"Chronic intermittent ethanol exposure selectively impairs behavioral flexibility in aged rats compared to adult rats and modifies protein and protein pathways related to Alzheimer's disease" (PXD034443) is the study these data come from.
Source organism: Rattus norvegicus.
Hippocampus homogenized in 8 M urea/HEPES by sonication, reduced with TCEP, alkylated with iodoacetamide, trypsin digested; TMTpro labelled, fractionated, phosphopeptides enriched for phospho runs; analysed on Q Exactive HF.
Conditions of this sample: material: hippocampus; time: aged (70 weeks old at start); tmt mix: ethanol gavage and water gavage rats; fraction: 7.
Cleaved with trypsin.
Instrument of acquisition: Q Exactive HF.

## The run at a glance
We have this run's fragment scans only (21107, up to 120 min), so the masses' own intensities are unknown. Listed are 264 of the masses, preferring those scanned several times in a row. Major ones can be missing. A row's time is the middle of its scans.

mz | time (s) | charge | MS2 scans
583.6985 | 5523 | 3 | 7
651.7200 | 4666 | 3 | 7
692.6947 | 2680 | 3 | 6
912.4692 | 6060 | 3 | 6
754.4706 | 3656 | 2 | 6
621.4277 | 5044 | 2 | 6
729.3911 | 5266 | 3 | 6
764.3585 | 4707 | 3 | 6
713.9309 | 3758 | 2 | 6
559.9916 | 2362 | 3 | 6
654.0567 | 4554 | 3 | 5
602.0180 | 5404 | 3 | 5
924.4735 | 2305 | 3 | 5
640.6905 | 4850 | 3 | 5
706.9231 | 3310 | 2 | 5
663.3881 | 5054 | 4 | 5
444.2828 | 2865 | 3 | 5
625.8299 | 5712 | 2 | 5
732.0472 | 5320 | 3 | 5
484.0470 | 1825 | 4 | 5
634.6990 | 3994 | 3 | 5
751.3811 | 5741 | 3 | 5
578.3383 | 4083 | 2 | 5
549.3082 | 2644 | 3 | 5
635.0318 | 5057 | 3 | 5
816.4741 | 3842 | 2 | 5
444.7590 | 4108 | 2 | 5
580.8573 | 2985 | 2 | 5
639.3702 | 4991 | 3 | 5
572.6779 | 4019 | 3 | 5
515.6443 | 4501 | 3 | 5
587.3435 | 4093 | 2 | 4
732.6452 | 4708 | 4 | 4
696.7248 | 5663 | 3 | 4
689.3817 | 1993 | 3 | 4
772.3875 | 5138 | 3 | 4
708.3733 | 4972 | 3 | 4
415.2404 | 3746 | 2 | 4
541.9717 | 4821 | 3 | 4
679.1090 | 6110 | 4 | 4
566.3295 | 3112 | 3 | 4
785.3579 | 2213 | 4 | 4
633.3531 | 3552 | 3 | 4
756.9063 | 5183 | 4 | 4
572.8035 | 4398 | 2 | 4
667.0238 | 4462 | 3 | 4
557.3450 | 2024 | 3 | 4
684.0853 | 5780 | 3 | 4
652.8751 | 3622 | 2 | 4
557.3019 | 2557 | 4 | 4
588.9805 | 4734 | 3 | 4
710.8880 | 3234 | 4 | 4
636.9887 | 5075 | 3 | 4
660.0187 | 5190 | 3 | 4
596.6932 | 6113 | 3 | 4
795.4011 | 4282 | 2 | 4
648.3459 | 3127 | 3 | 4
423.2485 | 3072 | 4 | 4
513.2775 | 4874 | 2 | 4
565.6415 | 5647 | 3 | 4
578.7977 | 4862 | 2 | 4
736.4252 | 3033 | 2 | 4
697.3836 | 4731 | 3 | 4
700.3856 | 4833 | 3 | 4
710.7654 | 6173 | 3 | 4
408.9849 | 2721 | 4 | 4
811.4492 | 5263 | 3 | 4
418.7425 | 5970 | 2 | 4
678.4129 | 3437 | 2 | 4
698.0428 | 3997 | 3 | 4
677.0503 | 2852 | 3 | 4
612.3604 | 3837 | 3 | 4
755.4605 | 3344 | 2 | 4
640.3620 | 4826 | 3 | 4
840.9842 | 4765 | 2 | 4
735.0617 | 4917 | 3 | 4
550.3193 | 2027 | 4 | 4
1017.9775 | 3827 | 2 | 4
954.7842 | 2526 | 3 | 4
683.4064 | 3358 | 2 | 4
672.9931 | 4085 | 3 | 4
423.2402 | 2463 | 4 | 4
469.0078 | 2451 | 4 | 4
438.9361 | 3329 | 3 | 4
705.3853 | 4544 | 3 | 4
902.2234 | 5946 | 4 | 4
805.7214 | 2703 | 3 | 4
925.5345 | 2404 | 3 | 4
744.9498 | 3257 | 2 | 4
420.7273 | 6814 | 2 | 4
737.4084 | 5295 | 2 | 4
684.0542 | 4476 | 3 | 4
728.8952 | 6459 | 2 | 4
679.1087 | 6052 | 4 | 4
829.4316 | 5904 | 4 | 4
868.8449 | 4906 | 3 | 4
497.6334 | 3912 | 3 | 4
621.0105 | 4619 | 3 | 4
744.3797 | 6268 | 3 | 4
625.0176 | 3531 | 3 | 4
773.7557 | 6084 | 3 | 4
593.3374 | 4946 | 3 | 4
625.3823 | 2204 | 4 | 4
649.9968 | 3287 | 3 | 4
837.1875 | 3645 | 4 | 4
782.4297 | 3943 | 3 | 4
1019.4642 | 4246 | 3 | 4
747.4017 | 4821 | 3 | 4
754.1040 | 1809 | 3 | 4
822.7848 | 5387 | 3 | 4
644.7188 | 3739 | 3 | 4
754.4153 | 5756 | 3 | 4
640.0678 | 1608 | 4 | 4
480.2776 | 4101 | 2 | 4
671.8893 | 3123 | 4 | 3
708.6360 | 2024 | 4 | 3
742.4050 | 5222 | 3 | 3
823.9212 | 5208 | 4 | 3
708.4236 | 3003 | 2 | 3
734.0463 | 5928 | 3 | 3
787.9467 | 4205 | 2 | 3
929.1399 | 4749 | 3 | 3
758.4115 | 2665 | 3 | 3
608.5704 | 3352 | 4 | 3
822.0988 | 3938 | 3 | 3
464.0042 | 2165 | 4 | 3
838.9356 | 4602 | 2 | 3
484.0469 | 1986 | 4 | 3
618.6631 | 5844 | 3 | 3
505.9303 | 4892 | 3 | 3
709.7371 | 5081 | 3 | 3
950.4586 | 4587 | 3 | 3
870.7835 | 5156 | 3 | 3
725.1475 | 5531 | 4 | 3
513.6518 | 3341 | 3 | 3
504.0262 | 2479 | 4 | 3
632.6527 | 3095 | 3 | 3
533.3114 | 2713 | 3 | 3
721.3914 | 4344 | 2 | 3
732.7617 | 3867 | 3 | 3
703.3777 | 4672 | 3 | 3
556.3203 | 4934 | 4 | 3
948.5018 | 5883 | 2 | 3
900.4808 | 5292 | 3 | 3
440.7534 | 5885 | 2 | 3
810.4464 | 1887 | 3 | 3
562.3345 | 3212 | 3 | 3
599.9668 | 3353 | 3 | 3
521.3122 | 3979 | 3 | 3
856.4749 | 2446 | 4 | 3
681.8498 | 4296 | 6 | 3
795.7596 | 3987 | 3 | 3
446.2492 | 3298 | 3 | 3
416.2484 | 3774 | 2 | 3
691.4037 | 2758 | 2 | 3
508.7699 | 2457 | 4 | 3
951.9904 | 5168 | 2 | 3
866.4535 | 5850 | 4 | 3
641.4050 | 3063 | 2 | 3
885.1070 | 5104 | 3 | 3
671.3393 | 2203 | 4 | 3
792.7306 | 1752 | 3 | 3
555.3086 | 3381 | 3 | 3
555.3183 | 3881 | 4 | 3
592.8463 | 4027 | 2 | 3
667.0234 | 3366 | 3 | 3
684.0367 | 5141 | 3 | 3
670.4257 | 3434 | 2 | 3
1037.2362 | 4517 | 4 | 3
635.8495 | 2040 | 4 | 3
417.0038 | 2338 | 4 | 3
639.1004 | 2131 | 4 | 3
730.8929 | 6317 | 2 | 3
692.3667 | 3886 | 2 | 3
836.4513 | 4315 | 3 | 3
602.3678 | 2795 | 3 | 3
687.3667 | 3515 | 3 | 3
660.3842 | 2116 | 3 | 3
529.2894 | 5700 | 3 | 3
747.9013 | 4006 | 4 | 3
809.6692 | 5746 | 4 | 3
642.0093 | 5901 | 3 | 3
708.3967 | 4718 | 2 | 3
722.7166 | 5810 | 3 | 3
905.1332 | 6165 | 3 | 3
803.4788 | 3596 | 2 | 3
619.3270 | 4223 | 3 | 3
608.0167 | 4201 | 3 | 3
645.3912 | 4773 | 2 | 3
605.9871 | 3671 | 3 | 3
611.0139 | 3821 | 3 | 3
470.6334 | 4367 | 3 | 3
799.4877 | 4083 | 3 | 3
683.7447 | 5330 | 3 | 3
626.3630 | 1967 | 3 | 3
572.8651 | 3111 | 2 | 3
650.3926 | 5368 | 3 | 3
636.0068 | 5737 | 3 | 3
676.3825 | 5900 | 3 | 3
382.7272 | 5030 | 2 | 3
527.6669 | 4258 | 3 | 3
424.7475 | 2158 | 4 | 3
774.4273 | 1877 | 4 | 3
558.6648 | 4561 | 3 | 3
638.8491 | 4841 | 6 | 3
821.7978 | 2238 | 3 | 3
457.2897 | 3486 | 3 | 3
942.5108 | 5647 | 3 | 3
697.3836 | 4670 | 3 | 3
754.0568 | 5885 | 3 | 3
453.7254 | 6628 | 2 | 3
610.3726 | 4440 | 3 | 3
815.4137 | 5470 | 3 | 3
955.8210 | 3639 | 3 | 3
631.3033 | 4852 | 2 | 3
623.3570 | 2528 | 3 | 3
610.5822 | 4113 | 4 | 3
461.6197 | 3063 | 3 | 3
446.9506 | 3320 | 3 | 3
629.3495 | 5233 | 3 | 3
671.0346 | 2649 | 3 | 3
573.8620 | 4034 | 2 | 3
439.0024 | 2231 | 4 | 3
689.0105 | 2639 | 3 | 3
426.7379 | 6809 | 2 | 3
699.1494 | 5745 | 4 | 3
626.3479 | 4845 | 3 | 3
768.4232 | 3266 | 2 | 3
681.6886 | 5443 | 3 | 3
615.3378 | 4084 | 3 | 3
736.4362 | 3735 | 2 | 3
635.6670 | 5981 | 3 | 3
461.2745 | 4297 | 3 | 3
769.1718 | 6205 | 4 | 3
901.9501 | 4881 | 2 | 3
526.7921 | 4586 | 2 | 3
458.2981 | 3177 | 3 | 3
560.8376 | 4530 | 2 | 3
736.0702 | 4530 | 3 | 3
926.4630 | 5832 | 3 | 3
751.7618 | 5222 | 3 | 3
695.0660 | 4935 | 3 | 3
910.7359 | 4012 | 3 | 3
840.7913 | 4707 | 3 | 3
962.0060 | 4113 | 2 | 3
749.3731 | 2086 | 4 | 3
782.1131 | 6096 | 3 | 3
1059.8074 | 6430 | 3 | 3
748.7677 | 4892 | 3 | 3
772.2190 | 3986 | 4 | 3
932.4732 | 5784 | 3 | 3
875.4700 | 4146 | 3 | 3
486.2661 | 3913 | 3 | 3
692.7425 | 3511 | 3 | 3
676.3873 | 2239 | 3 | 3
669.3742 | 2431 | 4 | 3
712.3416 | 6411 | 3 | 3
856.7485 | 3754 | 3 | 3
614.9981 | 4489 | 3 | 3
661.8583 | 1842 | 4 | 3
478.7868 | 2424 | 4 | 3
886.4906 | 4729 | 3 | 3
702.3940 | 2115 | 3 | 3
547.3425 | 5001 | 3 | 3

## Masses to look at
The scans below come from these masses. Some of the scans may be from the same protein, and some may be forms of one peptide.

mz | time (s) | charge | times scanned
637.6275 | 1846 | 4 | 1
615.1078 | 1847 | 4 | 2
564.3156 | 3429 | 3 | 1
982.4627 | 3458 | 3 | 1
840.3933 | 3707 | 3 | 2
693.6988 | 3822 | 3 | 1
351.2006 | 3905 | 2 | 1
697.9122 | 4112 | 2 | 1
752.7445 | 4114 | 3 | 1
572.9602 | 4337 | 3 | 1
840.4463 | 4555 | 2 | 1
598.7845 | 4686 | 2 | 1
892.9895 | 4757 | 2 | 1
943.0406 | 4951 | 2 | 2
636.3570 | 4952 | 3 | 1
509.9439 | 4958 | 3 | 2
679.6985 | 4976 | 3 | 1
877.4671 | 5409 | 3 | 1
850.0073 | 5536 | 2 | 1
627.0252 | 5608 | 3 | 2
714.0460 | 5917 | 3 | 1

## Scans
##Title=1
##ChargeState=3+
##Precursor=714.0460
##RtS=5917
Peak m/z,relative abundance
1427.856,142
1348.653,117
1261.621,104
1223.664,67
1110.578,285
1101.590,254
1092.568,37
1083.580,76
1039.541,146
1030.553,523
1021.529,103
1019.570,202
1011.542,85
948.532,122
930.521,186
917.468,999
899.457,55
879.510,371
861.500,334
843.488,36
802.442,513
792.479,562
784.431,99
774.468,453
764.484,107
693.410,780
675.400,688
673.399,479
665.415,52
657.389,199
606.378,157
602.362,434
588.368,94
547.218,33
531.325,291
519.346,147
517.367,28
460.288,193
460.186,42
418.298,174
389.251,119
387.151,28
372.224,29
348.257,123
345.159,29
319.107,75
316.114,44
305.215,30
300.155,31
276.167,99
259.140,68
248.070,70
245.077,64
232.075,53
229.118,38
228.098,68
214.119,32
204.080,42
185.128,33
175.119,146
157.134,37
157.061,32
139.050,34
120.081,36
Best match: (tmtpro)-LTSSVSC(cam)ALDEAAAALTR 0.99
From: Ankyrin repeat domain-containing protein 17 (Ankrd17, A0A8I6AAR9)
Annotated peaks:
- y1, 175.119
- y2, 276.167
- y3, 389.251
- y4, 460.288
- y5, 531.325
- y6, 602.362
- y7, 673.399
- y8, 802.442
- y9, 917.468
- y10, 1030.553
- y11, 1101.590
- y12, 1261.621
- y13, 1348.653
- b1, 418.298
- b2, 519.346
- b3, 606.378
- b4, 693.410
- b5, 792.479
- b6, 879.510
- b7, 1039.541
- b8, 1110.578
- b9, 1223.664
- y2-NH3, 259.140
- y3-NH3, 372.224
- y8-H2O, 784.431
- y9-H2O, 899.457
- y11-H2O, 1083.580
- b3-H2O, 588.368
- b4-H2O, 675.400
- b5-H2O, 774.468
- b6-H2O, 861.500
- b7-H2O, 1021.529
- b8-H2O, 1092.568
- a4, 665.415
- a5, 764.484
- a7, 1011.542
- int(AL-CO), 157.134
- int(AL), 185.128
- int(C(cam)A-CO), 204.080
- int(AAA), 214.119
- int(LD), 229.118
- int(C(cam)A), 232.075
- int(DE), 245.077
- int(SC(cam)), 248.070
- int(ALD), 300.155
- int(DEA), 316.114
- int(SC(cam)A), 319.107
- int(C(cam)AL), 345.159
- int(DEAA), 387.151
- int(C(cam)ALD), 460.186
- intact tag, 305.215

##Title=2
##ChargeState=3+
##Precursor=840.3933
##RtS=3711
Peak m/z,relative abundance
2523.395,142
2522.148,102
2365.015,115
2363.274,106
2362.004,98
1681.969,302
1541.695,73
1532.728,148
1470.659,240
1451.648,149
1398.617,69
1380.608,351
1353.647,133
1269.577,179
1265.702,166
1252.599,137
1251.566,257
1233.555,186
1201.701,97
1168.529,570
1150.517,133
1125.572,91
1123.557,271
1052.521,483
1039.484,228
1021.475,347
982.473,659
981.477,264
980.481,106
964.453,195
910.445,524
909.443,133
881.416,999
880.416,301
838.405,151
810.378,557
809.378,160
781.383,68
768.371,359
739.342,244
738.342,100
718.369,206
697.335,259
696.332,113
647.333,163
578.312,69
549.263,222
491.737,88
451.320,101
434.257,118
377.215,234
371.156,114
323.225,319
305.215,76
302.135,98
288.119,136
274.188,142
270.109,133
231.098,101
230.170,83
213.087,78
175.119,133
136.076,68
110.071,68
Best match: (tmtpro)-ESGC(cam)AATGETEAAAAAAFGDTTR 0.99
From: Family with sequence similarity 177, member A1 (Fam177a1, A0ABK0LN17)
Annotated peaks:
- y1, 175.119
- y3, 377.215
- y5, 549.263
- y6, 696.332
- y8, 838.405
- y9, 909.443
- y10, 980.481
- b1, 434.257
- b3, 578.312
- b4, 738.342
- b5, 809.378
- b6, 880.416
- a5, 781.383
- intact tag, 305.215

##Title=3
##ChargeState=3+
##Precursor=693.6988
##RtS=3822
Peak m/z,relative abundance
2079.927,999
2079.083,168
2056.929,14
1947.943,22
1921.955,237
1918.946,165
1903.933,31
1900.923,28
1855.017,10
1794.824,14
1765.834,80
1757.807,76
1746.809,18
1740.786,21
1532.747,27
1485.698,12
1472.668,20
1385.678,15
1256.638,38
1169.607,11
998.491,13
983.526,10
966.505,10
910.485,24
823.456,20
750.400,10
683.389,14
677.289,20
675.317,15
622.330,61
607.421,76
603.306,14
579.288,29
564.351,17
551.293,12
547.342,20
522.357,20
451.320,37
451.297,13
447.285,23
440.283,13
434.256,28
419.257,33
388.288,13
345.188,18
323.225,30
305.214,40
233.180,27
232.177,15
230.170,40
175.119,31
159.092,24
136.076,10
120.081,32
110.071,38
Best match: (tmtpro)-ELFESWC(cam)TDK(tmtpro)R 0.90
From: Cleavage and polyadenylation specific factor 3 (Cpsf3, A0A8I5ZTR8)
Annotated peaks:
- y1, 175.119
- y2, 607.421
- y5, 983.526
- y6, 1169.607
- y7, 1256.638
- y8, 1385.678
- y9, 1532.747
- b1, 434.256
- b2, 547.342
- b4, 823.456
- b5, 910.485
- b9, 1472.668
- y5-NH3, 966.505
- p, 2079.083
- immonium F, 120.081
- immonium W, 159.092
- intact tag, 305.214

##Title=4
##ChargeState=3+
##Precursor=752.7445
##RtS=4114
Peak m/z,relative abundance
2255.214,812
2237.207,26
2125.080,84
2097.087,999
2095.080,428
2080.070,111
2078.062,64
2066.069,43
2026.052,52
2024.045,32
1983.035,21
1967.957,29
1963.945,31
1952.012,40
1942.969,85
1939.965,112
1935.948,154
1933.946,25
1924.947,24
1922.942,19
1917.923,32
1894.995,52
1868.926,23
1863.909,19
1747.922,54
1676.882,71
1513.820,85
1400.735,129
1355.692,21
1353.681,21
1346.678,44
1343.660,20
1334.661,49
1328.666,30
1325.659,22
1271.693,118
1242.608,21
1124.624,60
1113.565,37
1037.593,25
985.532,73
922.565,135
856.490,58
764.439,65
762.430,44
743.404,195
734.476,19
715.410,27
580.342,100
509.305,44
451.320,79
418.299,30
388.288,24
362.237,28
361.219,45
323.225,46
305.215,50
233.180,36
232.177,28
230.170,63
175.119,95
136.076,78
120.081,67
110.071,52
Best match: (tmtpro)-GFAYIEFSDK(tmtpro)ESVR 0.99
From: Polyadenylate-binding protein 2 (Pabpn1, A0A8I6A5F1)
Annotated peaks:
- y1, 175.119
- y3, 361.219
- y5, 922.565
- y6, 1037.593
- y7, 1124.624
- y8, 1271.693
- y9, 1400.735
- y10, 1513.820
- y11, 1676.882
- y12, 1747.922
- y13, 1894.995
- b1, 362.237
- b2, 509.305
- b3, 580.342
- b4, 743.404
- b5, 856.490
- b6, 985.532
- b9, 1334.661
- b12, 1983.035
- a4, 715.410
- immonium F, 120.081
- immonium Y, 136.076
- intact tag, 305.215

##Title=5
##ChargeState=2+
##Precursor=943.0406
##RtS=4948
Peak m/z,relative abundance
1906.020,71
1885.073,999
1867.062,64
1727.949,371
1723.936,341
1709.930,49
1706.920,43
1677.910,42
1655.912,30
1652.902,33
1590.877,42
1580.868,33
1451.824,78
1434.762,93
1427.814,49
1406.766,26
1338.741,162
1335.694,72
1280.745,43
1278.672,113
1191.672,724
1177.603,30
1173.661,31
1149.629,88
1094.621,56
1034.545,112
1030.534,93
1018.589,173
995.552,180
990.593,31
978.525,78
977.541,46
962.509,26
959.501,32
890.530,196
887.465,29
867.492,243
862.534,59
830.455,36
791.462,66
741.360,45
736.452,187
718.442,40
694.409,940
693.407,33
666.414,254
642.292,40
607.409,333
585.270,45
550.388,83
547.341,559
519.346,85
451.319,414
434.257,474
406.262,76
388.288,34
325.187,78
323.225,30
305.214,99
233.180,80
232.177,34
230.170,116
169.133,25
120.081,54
Best match: (tmtpro)-ELFPVQMEGVK(tmtpro) 0.99
From: Translocase of outer mitochondrial membrane 40 (Tomm40, A0ABK0LG66)
Annotated peaks:
- y1, 451.319
- y2, 550.388
- y3, 607.409
- y4, 736.452
- y5, 867.492
- y6, 995.552
- y7, 1094.621
- y8, 1191.672
- y9, 1338.741
- y10, 1451.824
- b1, 434.257
- b2, 547.341
- b3, 694.409
- b4, 791.462
- b5, 890.530
- b6, 1018.589
- b7, 1149.629
- b8, 1278.672
- b9, 1335.694
- b10, 1434.762
- y4-H2O, 718.442
- y6-H2O, 977.541
- y6-NH3, 978.525
- y8-H2O, 1173.661
- a1, 406.262
- a2, 519.346
- a3, 666.414
- a5, 862.534
- a6, 990.593
- a10, 1406.766
- p, 1885.073
- int(PVQ), 325.187
- int(PVQME), 585.270
- int(PVQMEG), 642.292
- immonium F, 120.081
- intact tag, 305.214

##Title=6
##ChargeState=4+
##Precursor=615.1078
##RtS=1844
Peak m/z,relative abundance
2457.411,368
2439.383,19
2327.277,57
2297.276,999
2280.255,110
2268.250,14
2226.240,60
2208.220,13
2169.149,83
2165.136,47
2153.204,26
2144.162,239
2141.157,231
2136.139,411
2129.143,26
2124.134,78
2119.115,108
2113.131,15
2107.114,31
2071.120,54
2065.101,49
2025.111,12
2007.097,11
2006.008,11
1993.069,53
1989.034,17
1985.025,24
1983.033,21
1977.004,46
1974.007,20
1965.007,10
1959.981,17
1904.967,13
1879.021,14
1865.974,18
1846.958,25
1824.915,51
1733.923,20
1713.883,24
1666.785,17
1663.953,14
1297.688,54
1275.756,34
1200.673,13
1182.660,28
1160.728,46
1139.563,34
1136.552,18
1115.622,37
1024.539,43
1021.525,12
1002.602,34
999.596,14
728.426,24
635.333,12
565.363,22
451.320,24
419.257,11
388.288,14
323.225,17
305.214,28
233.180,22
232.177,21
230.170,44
Best match: (tmtpro)-NSEK(tmtpro)DDK(tmtpro)YNK(tmtpro) 0.90
From: Peptidyl-prolyl cis-trans isomerase G (Ppig, O55035)
Annotated peaks:
- y1, 451.320
- y2, 565.363
- y3, 728.426
- y4, 1160.728
- y5, 1275.756
- b1, 419.257
- b3, 635.333
- b5, 1182.660
- b6, 1297.688
- b9, 2007.097
- p, 2457.411
- intact tag, 305.214

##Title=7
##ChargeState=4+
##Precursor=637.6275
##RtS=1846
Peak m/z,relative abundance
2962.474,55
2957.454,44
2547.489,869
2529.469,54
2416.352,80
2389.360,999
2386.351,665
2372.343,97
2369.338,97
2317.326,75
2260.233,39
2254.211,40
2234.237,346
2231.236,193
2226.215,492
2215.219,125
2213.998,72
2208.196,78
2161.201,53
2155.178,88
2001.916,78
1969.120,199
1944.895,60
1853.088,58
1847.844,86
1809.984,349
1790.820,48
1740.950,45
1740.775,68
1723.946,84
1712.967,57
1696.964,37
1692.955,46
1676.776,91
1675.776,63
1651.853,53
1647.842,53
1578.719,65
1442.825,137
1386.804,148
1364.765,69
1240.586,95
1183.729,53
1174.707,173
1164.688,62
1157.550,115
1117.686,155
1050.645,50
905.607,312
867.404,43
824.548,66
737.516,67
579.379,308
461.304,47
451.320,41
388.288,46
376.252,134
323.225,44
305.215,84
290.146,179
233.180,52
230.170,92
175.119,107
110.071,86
Best match: (tmtpro)-K(tmtpro)SPENAEGK(tmtpro)DGAK(tmtpro) 0.90
From: High mobility group nucleosome-binding domain-containing protein 3 (Hmgn3, Q66H40)
Annotated peaks:
- y1, 451.320
- y3, 579.379
- y6, 1183.729
- y11, 1723.946
- b1, 737.516
- b2, 824.548
- b3++, 461.304
- b4, 1050.645
- b5, 1164.688
- b7, 1364.765
- b10, 1969.120
- p, 2547.489
- intact tag, 305.215

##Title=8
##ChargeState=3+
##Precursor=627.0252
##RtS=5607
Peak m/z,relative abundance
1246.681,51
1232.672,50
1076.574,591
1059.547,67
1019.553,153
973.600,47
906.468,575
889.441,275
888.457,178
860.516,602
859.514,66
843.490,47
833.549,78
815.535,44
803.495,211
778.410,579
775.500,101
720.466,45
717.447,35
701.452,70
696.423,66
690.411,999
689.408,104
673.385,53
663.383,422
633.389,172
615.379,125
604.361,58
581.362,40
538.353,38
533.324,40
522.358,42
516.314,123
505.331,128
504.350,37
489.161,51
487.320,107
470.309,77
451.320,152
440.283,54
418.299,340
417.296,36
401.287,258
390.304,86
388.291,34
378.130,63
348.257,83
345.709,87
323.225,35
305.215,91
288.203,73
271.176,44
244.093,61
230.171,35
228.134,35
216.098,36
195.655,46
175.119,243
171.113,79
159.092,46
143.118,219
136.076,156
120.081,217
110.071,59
Best match: (tmtpro)-ISQGLGLQDFDLIR 0.99
From: Protein kinase C zeta type (Prkcz, P09217)
Annotated peaks:
- y1, 175.119
- y2, 288.203
- y3, 401.287
- y4, 516.314
- y5, 663.383
- y6, 778.410
- y7, 906.468
- y8, 1019.553
- y9, 1076.574
- y11, 1246.681
- b1, 418.299
- b2, 505.331
- b3, 633.389
- b4, 690.411
- b5, 803.495
- b6, 860.516
- b7, 973.600
- y2-NH3, 271.176
- y7-H2O, 888.457
- y7-NH3, 889.441
- y9-NH3, 1059.547
- b2-H2O, 487.320
- b3-H2O, 615.379
- b4-NH3, 673.385
- b6-NH3, 843.490
- a1, 390.304
- a5, 775.500
- int(GL-CO), 143.118
- int(GL), 171.113
- int(SQ), 216.098
- int(GLG), 228.134
- int(QD), 244.093
- int(DFD), 378.130
- immonium F, 120.081
- intact tag, 305.215

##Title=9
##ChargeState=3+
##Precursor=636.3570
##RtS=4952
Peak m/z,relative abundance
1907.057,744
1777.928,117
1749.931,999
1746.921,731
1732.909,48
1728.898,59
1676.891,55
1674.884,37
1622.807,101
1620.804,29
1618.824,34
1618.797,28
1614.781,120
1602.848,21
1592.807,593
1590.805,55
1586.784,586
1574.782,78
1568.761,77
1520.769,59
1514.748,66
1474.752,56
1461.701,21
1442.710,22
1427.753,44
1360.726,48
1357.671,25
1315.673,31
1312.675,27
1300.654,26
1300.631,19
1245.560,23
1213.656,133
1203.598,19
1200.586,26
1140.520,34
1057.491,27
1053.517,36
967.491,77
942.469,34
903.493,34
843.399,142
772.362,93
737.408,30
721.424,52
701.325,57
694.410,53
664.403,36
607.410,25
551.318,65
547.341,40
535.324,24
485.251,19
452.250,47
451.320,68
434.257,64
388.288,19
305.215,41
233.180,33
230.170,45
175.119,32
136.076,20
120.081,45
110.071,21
Best match: (tmtpro)-ELFPVQMEGVK(tmtpro) with a sodium ion in place of a proton (+21.982 Da); the site is not settled 0.40
From: Translocase of outer mitochondrial membrane 40 (Tomm40, A0ABK0LG66), if the peptide is right
Annotated peaks:
- y1, 451.320
- y3, 607.410
- y8, 1213.656
- y9, 1360.726
- y10++, 737.408
- b1, 434.257
- b2, 547.341
- b3, 694.410
- b8, 1300.654
- b9, 1357.671
- p, 1907.057
- immonium F, 120.081
- intact tag, 305.215

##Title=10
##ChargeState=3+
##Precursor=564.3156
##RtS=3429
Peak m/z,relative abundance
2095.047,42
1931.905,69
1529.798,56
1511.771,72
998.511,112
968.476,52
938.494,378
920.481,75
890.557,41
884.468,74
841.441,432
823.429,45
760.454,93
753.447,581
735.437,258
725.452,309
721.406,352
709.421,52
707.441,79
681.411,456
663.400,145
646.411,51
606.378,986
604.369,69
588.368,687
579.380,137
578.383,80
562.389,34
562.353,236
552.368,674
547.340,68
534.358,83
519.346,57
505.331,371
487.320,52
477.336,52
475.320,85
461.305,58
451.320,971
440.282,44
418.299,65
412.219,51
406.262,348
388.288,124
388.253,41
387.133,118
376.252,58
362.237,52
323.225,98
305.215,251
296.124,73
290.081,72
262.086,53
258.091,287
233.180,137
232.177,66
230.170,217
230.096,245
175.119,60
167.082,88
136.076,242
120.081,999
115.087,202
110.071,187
Best match: (tmtpro)-TVTFPC(cam)ETK(tmtpro) 0.99
From: Roundabout guidance receptor 2 (Robo2, A0ABK0LCL0)
Annotated peaks:
- y1, 451.320
- y2, 552.368
- y3, 681.411
- y4, 841.441
- y5, 938.494
- b1, 406.262
- b2, 505.331
- b3, 606.378
- b4, 753.447
- y2-H2O, 534.358
- y3-H2O, 663.400
- y4-H2O, 823.429
- y4-H2O++, 412.219
- y5-H2O, 920.481
- b2-H2O, 487.320
- b3-H2O, 588.368
- b4-H2O, 735.437
- a2, 477.336
- a3, 578.383
- a4, 725.452
- int(PC(cam)-CO), 230.096
- int(PC(cam)), 258.091
- int(C(cam)E-CO), 262.086
- int(C(cam)E), 290.081
- int(PC(cam)E), 387.133
- immonium F, 120.081
- intact tag, 305.215

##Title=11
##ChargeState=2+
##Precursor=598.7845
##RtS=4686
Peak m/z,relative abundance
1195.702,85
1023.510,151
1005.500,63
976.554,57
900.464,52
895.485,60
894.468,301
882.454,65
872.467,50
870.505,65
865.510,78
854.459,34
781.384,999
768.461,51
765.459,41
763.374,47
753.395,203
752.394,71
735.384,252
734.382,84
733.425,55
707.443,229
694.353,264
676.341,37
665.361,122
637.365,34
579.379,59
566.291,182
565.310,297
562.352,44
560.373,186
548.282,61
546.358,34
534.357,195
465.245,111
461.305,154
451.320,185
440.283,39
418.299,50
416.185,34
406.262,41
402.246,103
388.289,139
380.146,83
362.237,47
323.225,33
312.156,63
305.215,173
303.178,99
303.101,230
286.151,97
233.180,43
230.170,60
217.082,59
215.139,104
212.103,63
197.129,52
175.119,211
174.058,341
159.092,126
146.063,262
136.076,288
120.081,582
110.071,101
Best match: (ac)-MELSEYVQR 0.99
From: COMM domain-containing protein 3 (Commd3, Q6P9U3)
Annotated peaks:
- y1, 175.119
- y2, 303.178
- y3, 402.246
- y4, 565.310
- y5, 694.353
- y6, 781.384
- y7, 894.468
- y8, 1023.510
- b1, 174.058
- b2, 303.101
- b3, 416.185
- y2-NH3, 286.151
- y4-NH3, 548.282
- y5-H2O, 676.341
- y6-H2O, 763.374
- y8-H2O, 1005.500
- a1, 146.063
- int(SE), 217.082
- int(SEY), 380.146
- immonium Y, 136.076

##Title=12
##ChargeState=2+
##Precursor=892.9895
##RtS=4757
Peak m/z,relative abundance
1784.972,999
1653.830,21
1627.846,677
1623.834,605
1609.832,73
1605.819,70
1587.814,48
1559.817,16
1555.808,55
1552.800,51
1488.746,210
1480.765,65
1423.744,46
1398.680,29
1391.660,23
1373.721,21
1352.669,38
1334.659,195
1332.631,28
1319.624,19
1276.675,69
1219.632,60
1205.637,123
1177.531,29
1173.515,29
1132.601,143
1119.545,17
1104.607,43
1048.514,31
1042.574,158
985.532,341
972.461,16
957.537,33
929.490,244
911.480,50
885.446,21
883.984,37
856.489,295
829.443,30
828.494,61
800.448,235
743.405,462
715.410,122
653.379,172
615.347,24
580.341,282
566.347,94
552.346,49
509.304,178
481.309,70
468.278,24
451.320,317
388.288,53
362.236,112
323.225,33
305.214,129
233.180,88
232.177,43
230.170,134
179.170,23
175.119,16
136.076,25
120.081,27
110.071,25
Against scan 4, the neutral mass is about 471.25 Da lighter. Shared peaks include scan 4's b1, b2, b3, b4, b5, b6 and b9. Moved by the same mass: that scan's y5 to 451.320 (y1 here), y6 to 566.347 (y2 here), y7 to 653.379 (y3 here), y8 to 800.448 (y4 here), y9 to 929.490 (y5 here).
Best match: (tmtpro)-GFAYIEFSDK(tmtpro) 0.99
From: Polyadenylate-binding protein 2 (Pabpn1, A0A8I6A5F1)
Annotated peaks:
- y1, 451.320
- y2, 566.347
- y3, 653.379
- y4, 800.448
- y5, 929.490
- y6, 1042.574
- y7, 1205.637
- y8, 1276.675
- y9, 1423.744
- b1, 362.236
- b2, 509.304
- b3, 580.341
- b4, 743.405
- b5, 856.489
- b6, 985.532
- b7, 1132.601
- b8, 1219.632
- b9, 1334.659
- y5-H2O, 911.480
- a2, 481.309
- a3, 552.346
- a4, 715.410
- a5, 828.494
- a6, 957.537
- a7, 1104.607
- p-H2O++, 883.984
- p, 1784.972
- immonium F, 120.081
- immonium Y, 136.076
- intact tag, 305.214

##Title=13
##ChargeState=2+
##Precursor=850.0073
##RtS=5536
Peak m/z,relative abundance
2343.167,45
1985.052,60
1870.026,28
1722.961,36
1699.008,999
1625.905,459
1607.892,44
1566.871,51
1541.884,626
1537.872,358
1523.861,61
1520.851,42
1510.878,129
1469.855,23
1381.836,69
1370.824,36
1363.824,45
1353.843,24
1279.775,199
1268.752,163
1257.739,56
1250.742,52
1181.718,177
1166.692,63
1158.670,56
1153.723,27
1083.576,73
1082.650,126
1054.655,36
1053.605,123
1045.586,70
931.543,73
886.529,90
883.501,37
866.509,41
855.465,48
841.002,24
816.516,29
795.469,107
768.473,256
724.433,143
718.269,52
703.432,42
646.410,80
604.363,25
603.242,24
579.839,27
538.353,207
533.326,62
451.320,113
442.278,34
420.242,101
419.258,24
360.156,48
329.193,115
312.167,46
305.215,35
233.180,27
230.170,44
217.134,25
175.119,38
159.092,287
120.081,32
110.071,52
Best match: (tmtpro)-DLIGIDNLVIPGR 0.99
From: FERM, ARHGEF and pleckstrin domain-containing protein 1 (Farp1, F1LYQ8)
Annotated peaks:
- y1, 175.119
- y3, 329.193
- y4, 442.278
- y7, 768.473
- y8, 883.501
- y10, 1053.605
- y11, 1166.692
- y12, 1279.775
- b1, 420.242
- b2, 533.326
- b3, 646.410
- b4, 703.432
- b5, 816.516
- b6, 931.543
- b7, 1045.586
- b8, 1158.670
- b9, 1257.739
- b10, 1370.824
- y3-NH3, 312.167
- p-H2O++, 841.002
- p, 1699.008
- intact tag, 305.215

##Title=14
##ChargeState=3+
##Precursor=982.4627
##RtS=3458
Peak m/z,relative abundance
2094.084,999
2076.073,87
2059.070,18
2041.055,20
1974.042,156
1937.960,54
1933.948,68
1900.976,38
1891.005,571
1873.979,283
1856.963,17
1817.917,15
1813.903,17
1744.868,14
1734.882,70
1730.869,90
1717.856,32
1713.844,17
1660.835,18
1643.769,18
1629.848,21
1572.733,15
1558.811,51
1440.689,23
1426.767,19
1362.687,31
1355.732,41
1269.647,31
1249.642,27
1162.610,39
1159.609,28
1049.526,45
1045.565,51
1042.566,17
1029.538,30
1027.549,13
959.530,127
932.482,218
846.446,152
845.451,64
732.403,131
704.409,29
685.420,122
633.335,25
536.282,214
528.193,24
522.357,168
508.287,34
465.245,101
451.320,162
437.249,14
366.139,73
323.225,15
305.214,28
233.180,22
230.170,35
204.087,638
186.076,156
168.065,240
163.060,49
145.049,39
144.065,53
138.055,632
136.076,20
Best match: (tmtpro)-C(cam)APVN(HexNAc2Hex4)ISC(cam)YAK(tmtpro) 0.90
From: Choline transporter-like protein 1 (Slc44a1, Q8VII6)
Annotated peaks:
- y1, 451.320
- y2, 522.357
- y3, 685.420
- y4, 845.451
- y5, 932.482
- y6, 1045.565
- y7, 1159.609
- y9, 1355.732
- y10, 1426.767
- b1, 465.245
- b2, 536.282
- b3, 633.335
- b4, 732.403
- b5, 846.446
- b6, 959.530
- b10, 1440.689
- y6-H2O, 1027.549
- b7-NH3, 1029.538
- a1, 437.249
- a2, 508.287
- a4, 704.409
- HexNAc fragment, 138.055
- HexNAc fragment, 144.065
- HexNAc-2H2O, 168.065
- HexNAc-H2O, 186.076
- HexNAc, 204.087
- HexHexNAc, 366.139
- Hex2HexNAc, 528.193
- Y0, 1891.005
- Y1, 2094.084
- immonium Y, 136.076
- intact tag, 305.214

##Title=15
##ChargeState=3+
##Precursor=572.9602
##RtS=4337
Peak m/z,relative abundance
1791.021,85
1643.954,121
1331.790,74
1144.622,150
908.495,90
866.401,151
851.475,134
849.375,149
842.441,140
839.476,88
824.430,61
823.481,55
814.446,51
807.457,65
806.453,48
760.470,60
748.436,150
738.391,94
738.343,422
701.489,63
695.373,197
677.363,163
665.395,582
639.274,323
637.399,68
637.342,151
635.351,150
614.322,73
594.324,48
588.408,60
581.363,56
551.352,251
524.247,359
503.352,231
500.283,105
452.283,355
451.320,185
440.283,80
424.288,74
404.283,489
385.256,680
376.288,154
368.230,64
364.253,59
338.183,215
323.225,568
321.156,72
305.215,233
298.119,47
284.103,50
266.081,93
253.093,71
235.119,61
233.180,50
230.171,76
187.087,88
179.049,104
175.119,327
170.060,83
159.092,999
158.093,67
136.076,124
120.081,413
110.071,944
Best match: (tmtpro)-FVNWQVDGEYR 0.99
From: Translocase of outer mitochondrial membrane 40 (Tomm40, A0ABK0LG66)
Annotated peaks:
- y1, 175.119
- y2, 338.183
- y4, 524.247
- y5, 639.274
- y6, 738.343
- y7, 866.401
- b1, 452.283
- b2, 551.352
- b3, 665.395
- b4, 851.475
- y1-NH3, 158.093
- y2-NH3, 321.156
- y7-NH3, 849.375
- a1, 424.288
- a3, 637.399
- a4, 823.481
- immonium F, 120.081
- immonium Y, 136.076
- immonium W, 159.092
- intact tag, 305.215

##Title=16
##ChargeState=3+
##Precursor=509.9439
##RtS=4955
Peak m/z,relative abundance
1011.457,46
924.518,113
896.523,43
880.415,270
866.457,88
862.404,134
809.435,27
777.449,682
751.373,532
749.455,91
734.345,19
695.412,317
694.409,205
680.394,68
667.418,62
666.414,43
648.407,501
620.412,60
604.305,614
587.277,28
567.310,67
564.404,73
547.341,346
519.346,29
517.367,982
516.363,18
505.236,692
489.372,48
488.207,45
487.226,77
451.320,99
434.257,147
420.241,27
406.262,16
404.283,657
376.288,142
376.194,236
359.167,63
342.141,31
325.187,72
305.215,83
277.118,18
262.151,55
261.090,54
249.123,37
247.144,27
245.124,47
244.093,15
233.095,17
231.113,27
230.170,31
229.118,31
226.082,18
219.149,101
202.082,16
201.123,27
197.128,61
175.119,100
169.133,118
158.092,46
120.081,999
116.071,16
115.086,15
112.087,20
Best match: (tmtpro)-VLMEFVENSR 0.99
From: Choline transporter-like protein 1 (Slc44a1, Q8VII6)
Annotated peaks:
- y1, 175.119
- y2, 262.151
- y3, 376.194
- y4, 505.236
- y5, 604.305
- y6, 751.373
- y7, 880.415
- y8, 1011.457
- b1, 404.283
- b2, 517.367
- b3, 648.407
- b4, 777.449
- b5, 924.518
- y1-NH3, 158.092
- y2-NH3, 245.124
- y3-NH3, 359.167
- y4-H2O, 487.226
- y4-NH3, 488.207
- y5-NH3, 587.277
- y6-NH3, 734.345
- y7-H2O, 862.404
- a1, 376.288
- a2, 489.372
- a3, 620.412
- a4, 749.455
- a5, 896.523
- int(VE-CO), 201.123
- int(NS), 202.082
- int(FV-CO), 219.149
- int(EN-H2O), 226.082
- int(VE), 229.118
- int(ME-CO), 233.095
- int(EN), 244.093
- int(FV), 247.144
- int(EF-CO), 249.123
- int(ME), 261.090
- int(EF), 277.118
- immonium R-NH3, 112.087
- immonium F, 120.081
- intact tag, 305.215

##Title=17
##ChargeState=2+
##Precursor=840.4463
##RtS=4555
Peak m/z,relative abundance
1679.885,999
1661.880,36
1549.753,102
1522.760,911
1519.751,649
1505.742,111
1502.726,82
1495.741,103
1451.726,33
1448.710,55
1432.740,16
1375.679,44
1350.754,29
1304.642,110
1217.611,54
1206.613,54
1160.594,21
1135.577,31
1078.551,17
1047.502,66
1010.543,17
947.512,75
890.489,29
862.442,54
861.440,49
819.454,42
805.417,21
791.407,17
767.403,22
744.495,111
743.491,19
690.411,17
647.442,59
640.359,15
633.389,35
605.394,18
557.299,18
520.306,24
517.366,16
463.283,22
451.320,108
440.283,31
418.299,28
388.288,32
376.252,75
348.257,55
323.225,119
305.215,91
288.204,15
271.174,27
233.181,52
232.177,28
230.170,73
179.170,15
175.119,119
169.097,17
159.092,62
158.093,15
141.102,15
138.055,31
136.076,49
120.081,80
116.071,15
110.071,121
Best match: (tmtpro)-ASGLGEAGMGAWLR 0.99
From: Phosphatidylinositol 3,4,5-trisphosphate 5-phosphatase 2 (Inppl1, Q9WVR3)
Annotated peaks:
- y1, 175.119
- y2, 288.204
- y8, 861.440
- y10, 1047.502
- y11, 1160.594
- y12, 1217.611
- y13, 1304.642
- b1, 376.252
- b2, 463.283
- b3, 520.306
- b4, 633.389
- b5, 690.411
- b6, 819.454
- b7, 890.489
- b8, 947.512
- b9, 1078.551
- b10, 1135.577
- b11, 1206.613
- y1-NH3, 158.093
- y2-NH3, 271.174
- a1, 348.257
- a4, 605.394
- p, 1679.885
- immonium W, 159.092
- intact tag, 305.215
- y8 isotope, 862.442

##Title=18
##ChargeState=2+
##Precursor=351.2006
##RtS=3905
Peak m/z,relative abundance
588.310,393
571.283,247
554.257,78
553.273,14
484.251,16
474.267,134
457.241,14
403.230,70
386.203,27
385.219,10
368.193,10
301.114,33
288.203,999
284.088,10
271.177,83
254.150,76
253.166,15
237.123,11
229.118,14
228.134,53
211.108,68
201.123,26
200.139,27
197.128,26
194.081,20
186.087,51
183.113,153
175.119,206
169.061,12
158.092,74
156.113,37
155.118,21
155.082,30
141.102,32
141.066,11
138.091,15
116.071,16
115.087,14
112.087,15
Best match: unidentified

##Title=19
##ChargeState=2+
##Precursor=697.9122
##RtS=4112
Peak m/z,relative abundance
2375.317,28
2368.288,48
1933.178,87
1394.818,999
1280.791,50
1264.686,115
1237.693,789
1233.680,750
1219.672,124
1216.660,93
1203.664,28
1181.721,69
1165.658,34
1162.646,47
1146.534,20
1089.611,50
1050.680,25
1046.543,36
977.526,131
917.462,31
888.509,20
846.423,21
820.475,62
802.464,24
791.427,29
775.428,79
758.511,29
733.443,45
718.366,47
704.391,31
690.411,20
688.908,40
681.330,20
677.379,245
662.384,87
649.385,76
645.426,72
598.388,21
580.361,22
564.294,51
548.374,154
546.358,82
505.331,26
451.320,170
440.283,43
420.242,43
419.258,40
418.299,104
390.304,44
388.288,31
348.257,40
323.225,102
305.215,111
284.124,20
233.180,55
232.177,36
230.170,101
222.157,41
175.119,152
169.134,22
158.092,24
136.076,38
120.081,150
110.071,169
Best match: (tmtpro)-ISVESISSLR 0.90
From: Nuclear receptor co-repressor 1 (Ncor1, A0ABK0M011)
Annotated peaks:
- y1, 175.119
- y6, 662.384
- y7, 791.427
- y9, 977.526
- b1, 418.299
- b2, 505.331
- b4, 733.443
- b5, 820.475
- y1-NH3, 158.092
- b5-H2O, 802.464
- b8-H2O, 1089.611
- a1, 390.304
- p-H2O++, 688.908
- p, 1394.818
- intact tag, 305.215

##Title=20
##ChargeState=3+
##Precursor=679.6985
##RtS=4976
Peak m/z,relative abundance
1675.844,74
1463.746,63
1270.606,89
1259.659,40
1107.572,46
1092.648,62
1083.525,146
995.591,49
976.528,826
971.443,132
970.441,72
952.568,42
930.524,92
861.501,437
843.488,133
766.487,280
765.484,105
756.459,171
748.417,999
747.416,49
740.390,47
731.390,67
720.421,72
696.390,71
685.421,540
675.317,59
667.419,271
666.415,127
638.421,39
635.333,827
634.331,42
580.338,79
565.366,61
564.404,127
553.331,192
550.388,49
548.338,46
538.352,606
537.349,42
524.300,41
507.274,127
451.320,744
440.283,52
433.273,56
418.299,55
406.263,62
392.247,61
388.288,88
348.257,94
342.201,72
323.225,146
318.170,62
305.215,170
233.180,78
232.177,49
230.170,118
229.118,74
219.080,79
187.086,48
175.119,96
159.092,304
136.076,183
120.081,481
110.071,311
Best match: (tmtpro)-SDQLLDMSSAFSK(tmtpro) 0.99
From: Vesicle-associated membrane protein 5 (Vamp5, Q9Z2J5)
Annotated peaks:
- y1, 451.320
- y2, 538.352
- y3, 685.421
- y4, 756.459
- y5, 843.488
- y6, 930.524
- b1, 392.247
- b2, 507.274
- b3, 635.333
- b4, 748.417
- b5, 861.501
- b6, 976.528
- b7, 1107.572
- b4-NH3, 731.390
- a4, 720.421
- int(MS), 219.080
- int(LD), 229.118
- int(LLD), 342.201
- immonium F, 120.081
- intact tag, 305.215

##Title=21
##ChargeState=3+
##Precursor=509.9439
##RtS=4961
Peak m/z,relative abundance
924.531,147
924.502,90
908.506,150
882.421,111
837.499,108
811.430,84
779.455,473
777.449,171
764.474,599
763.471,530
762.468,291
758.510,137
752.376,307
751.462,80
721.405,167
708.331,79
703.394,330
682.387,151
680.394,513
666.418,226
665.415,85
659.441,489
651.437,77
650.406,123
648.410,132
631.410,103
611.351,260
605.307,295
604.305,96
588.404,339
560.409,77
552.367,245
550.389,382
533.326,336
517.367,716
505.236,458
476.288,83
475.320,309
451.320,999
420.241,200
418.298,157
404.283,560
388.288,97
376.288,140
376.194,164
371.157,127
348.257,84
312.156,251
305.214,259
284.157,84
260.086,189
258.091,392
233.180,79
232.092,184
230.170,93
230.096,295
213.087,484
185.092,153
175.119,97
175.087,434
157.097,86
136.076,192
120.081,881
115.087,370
The same precursor as scan 16 and at about the same time. Shared peaks include scan 16's b1, b2, b3, b4, y1, y3, y4 and y5.
Best match: (tmtpro)-VLMEFVENSR 0.99
From: Choline transporter-like protein 1 (Slc44a1, Q8VII6)
Annotated peaks:
- y1, 175.119
- y3, 376.194
- y4, 505.236
- y5, 604.305
- b1, 404.283
- b2, 517.367
- b3, 648.410
- b4, 777.449
- a1, 376.288
- immonium F, 120.081
- intact tag, 305.214

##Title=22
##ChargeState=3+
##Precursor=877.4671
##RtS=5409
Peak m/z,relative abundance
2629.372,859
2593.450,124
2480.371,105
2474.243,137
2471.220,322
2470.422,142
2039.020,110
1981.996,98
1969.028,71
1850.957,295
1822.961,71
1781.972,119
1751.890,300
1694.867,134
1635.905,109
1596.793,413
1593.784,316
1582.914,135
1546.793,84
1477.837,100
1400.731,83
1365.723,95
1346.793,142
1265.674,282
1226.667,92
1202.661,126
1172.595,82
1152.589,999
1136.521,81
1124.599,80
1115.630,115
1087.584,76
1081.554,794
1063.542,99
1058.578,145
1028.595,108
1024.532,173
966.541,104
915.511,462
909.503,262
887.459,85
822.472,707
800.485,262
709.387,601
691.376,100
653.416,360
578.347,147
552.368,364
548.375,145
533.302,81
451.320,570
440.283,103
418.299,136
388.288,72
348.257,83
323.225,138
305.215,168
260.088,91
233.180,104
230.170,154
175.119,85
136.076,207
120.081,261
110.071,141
Best match: (tmtpro)-TATMLSDGAIYSSIDFTTK(tmtpro) 0.99
From: Roundabout guidance receptor 2 (Robo2, A0ABK0LCL0)
Annotated peaks:
- y1, 451.320
- y2, 552.368
- y3, 653.416
- y4, 800.485
- y5, 915.511
- y6, 1028.595
- y7, 1115.630
- y8, 1202.661
- y9, 1365.723
- b3, 578.347
- b4, 709.387
- b5, 822.472
- b6, 909.503
- b7, 1024.532
- b8, 1081.554
- b9, 1152.589
- b10, 1265.674
- b4-H2O, 691.376
- b8-H2O, 1063.542
- a9, 1124.599
- int(SDG), 260.088
- immonium F, 120.081
- immonium Y, 136.076
- intact tag, 305.215

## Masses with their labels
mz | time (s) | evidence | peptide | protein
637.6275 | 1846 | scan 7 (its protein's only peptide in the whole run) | (tmtpro)-K(tmtpro)SPENAEGK(tmtpro)DGAK(tmtpro) | Hmgn3 (rests on one peptide)
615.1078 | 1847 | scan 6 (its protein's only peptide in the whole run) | (tmtpro)-NSEK(tmtpro)DDK(tmtpro)YNK(tmtpro) | Ppig (rests on one peptide)
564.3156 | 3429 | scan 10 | (tmtpro)-TVTFPC(cam)ETK(tmtpro) | Robo2
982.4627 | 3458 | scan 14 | (tmtpro)-C(cam)APVN(HexNAc2Hex4)ISC(cam)YAK(tmtpro) | Slc44a1
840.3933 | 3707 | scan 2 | (tmtpro)-ESGC(cam)AATGETEAAAAAAFGDTTR | Fam177a1
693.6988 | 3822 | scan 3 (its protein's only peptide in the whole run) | (tmtpro)-ELFESWC(cam)TDK(tmtpro)R | Cpsf3 (rests on one peptide)
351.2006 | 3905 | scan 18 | unknown | -
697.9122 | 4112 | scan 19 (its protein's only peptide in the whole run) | (tmtpro)-ISVESISSLR | Ncor1 (rests on one peptide)
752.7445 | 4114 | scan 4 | (tmtpro)-GFAYIEFSDK(tmtpro)ESVR | Pabpn1
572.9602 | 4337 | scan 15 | (tmtpro)-FVNWQVDGEYR | Tomm40
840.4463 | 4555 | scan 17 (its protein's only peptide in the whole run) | (tmtpro)-ASGLGEAGMGAWLR | Inppl1 (rests on one peptide)
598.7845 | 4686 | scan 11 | (ac)-MELSEYVQR | Commd3
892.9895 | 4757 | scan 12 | (tmtpro)-GFAYIEFSDK(tmtpro) | Pabpn1
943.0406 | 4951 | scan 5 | (tmtpro)-ELFPVQMEGVK(tmtpro) | Tomm40
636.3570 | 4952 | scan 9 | (tmtpro)-ELFPVQMEGVK(tmtpro) plus a sodium ion in place of a proton (+21.982 Da), site not determined (only a guess) | Tomm40, if the peptide is right
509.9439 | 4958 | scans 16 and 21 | (tmtpro)-VLMEFVENSR | Slc44a1
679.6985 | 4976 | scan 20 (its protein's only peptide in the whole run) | (tmtpro)-SDQLLDMSSAFSK(tmtpro) | Vamp5 (rests on one peptide)
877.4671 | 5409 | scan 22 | (tmtpro)-TATMLSDGAIYSSIDFTTK(tmtpro) | Robo2
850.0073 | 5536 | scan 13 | (tmtpro)-DLIGIDNLVIPGR | Farp1
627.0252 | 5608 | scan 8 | (tmtpro)-ISQGLGLQDFDLIR | Prkcz
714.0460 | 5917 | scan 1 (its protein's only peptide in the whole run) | (tmtpro)-LTSSVSC(cam)ALDEAAAALTR | Ankrd17 (rests on one peptide)

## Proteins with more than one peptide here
- Scans 4 and 12: 2 peptides of Polyadenylate-binding protein 2 (Pabpn1, A0A8I6A5F1). These scans cover residues 210-223 of its 320 residues.
- Scans 5 and 15: 2 peptides of Translocase of outer mitochondrial membrane 40 (Tomm40, A0ABK0LG66). These scans cover residues 119-129 and 212-222 of its 388 residues. Scan 9 may belong here too.
- Scans 10 and 22: 2 peptides of Roundabout guidance receptor 2 (Robo2, A0ABK0LCL0). These scans cover residues 330-338 and 991-1009 of its 1554 residues.
- Scans 14, 16 and 21: 2 peptides of Choline transporter-like protein 1 (Slc44a1, Q8VII6). These scans cover residues 175-185 and 620-629 of its 656 residues.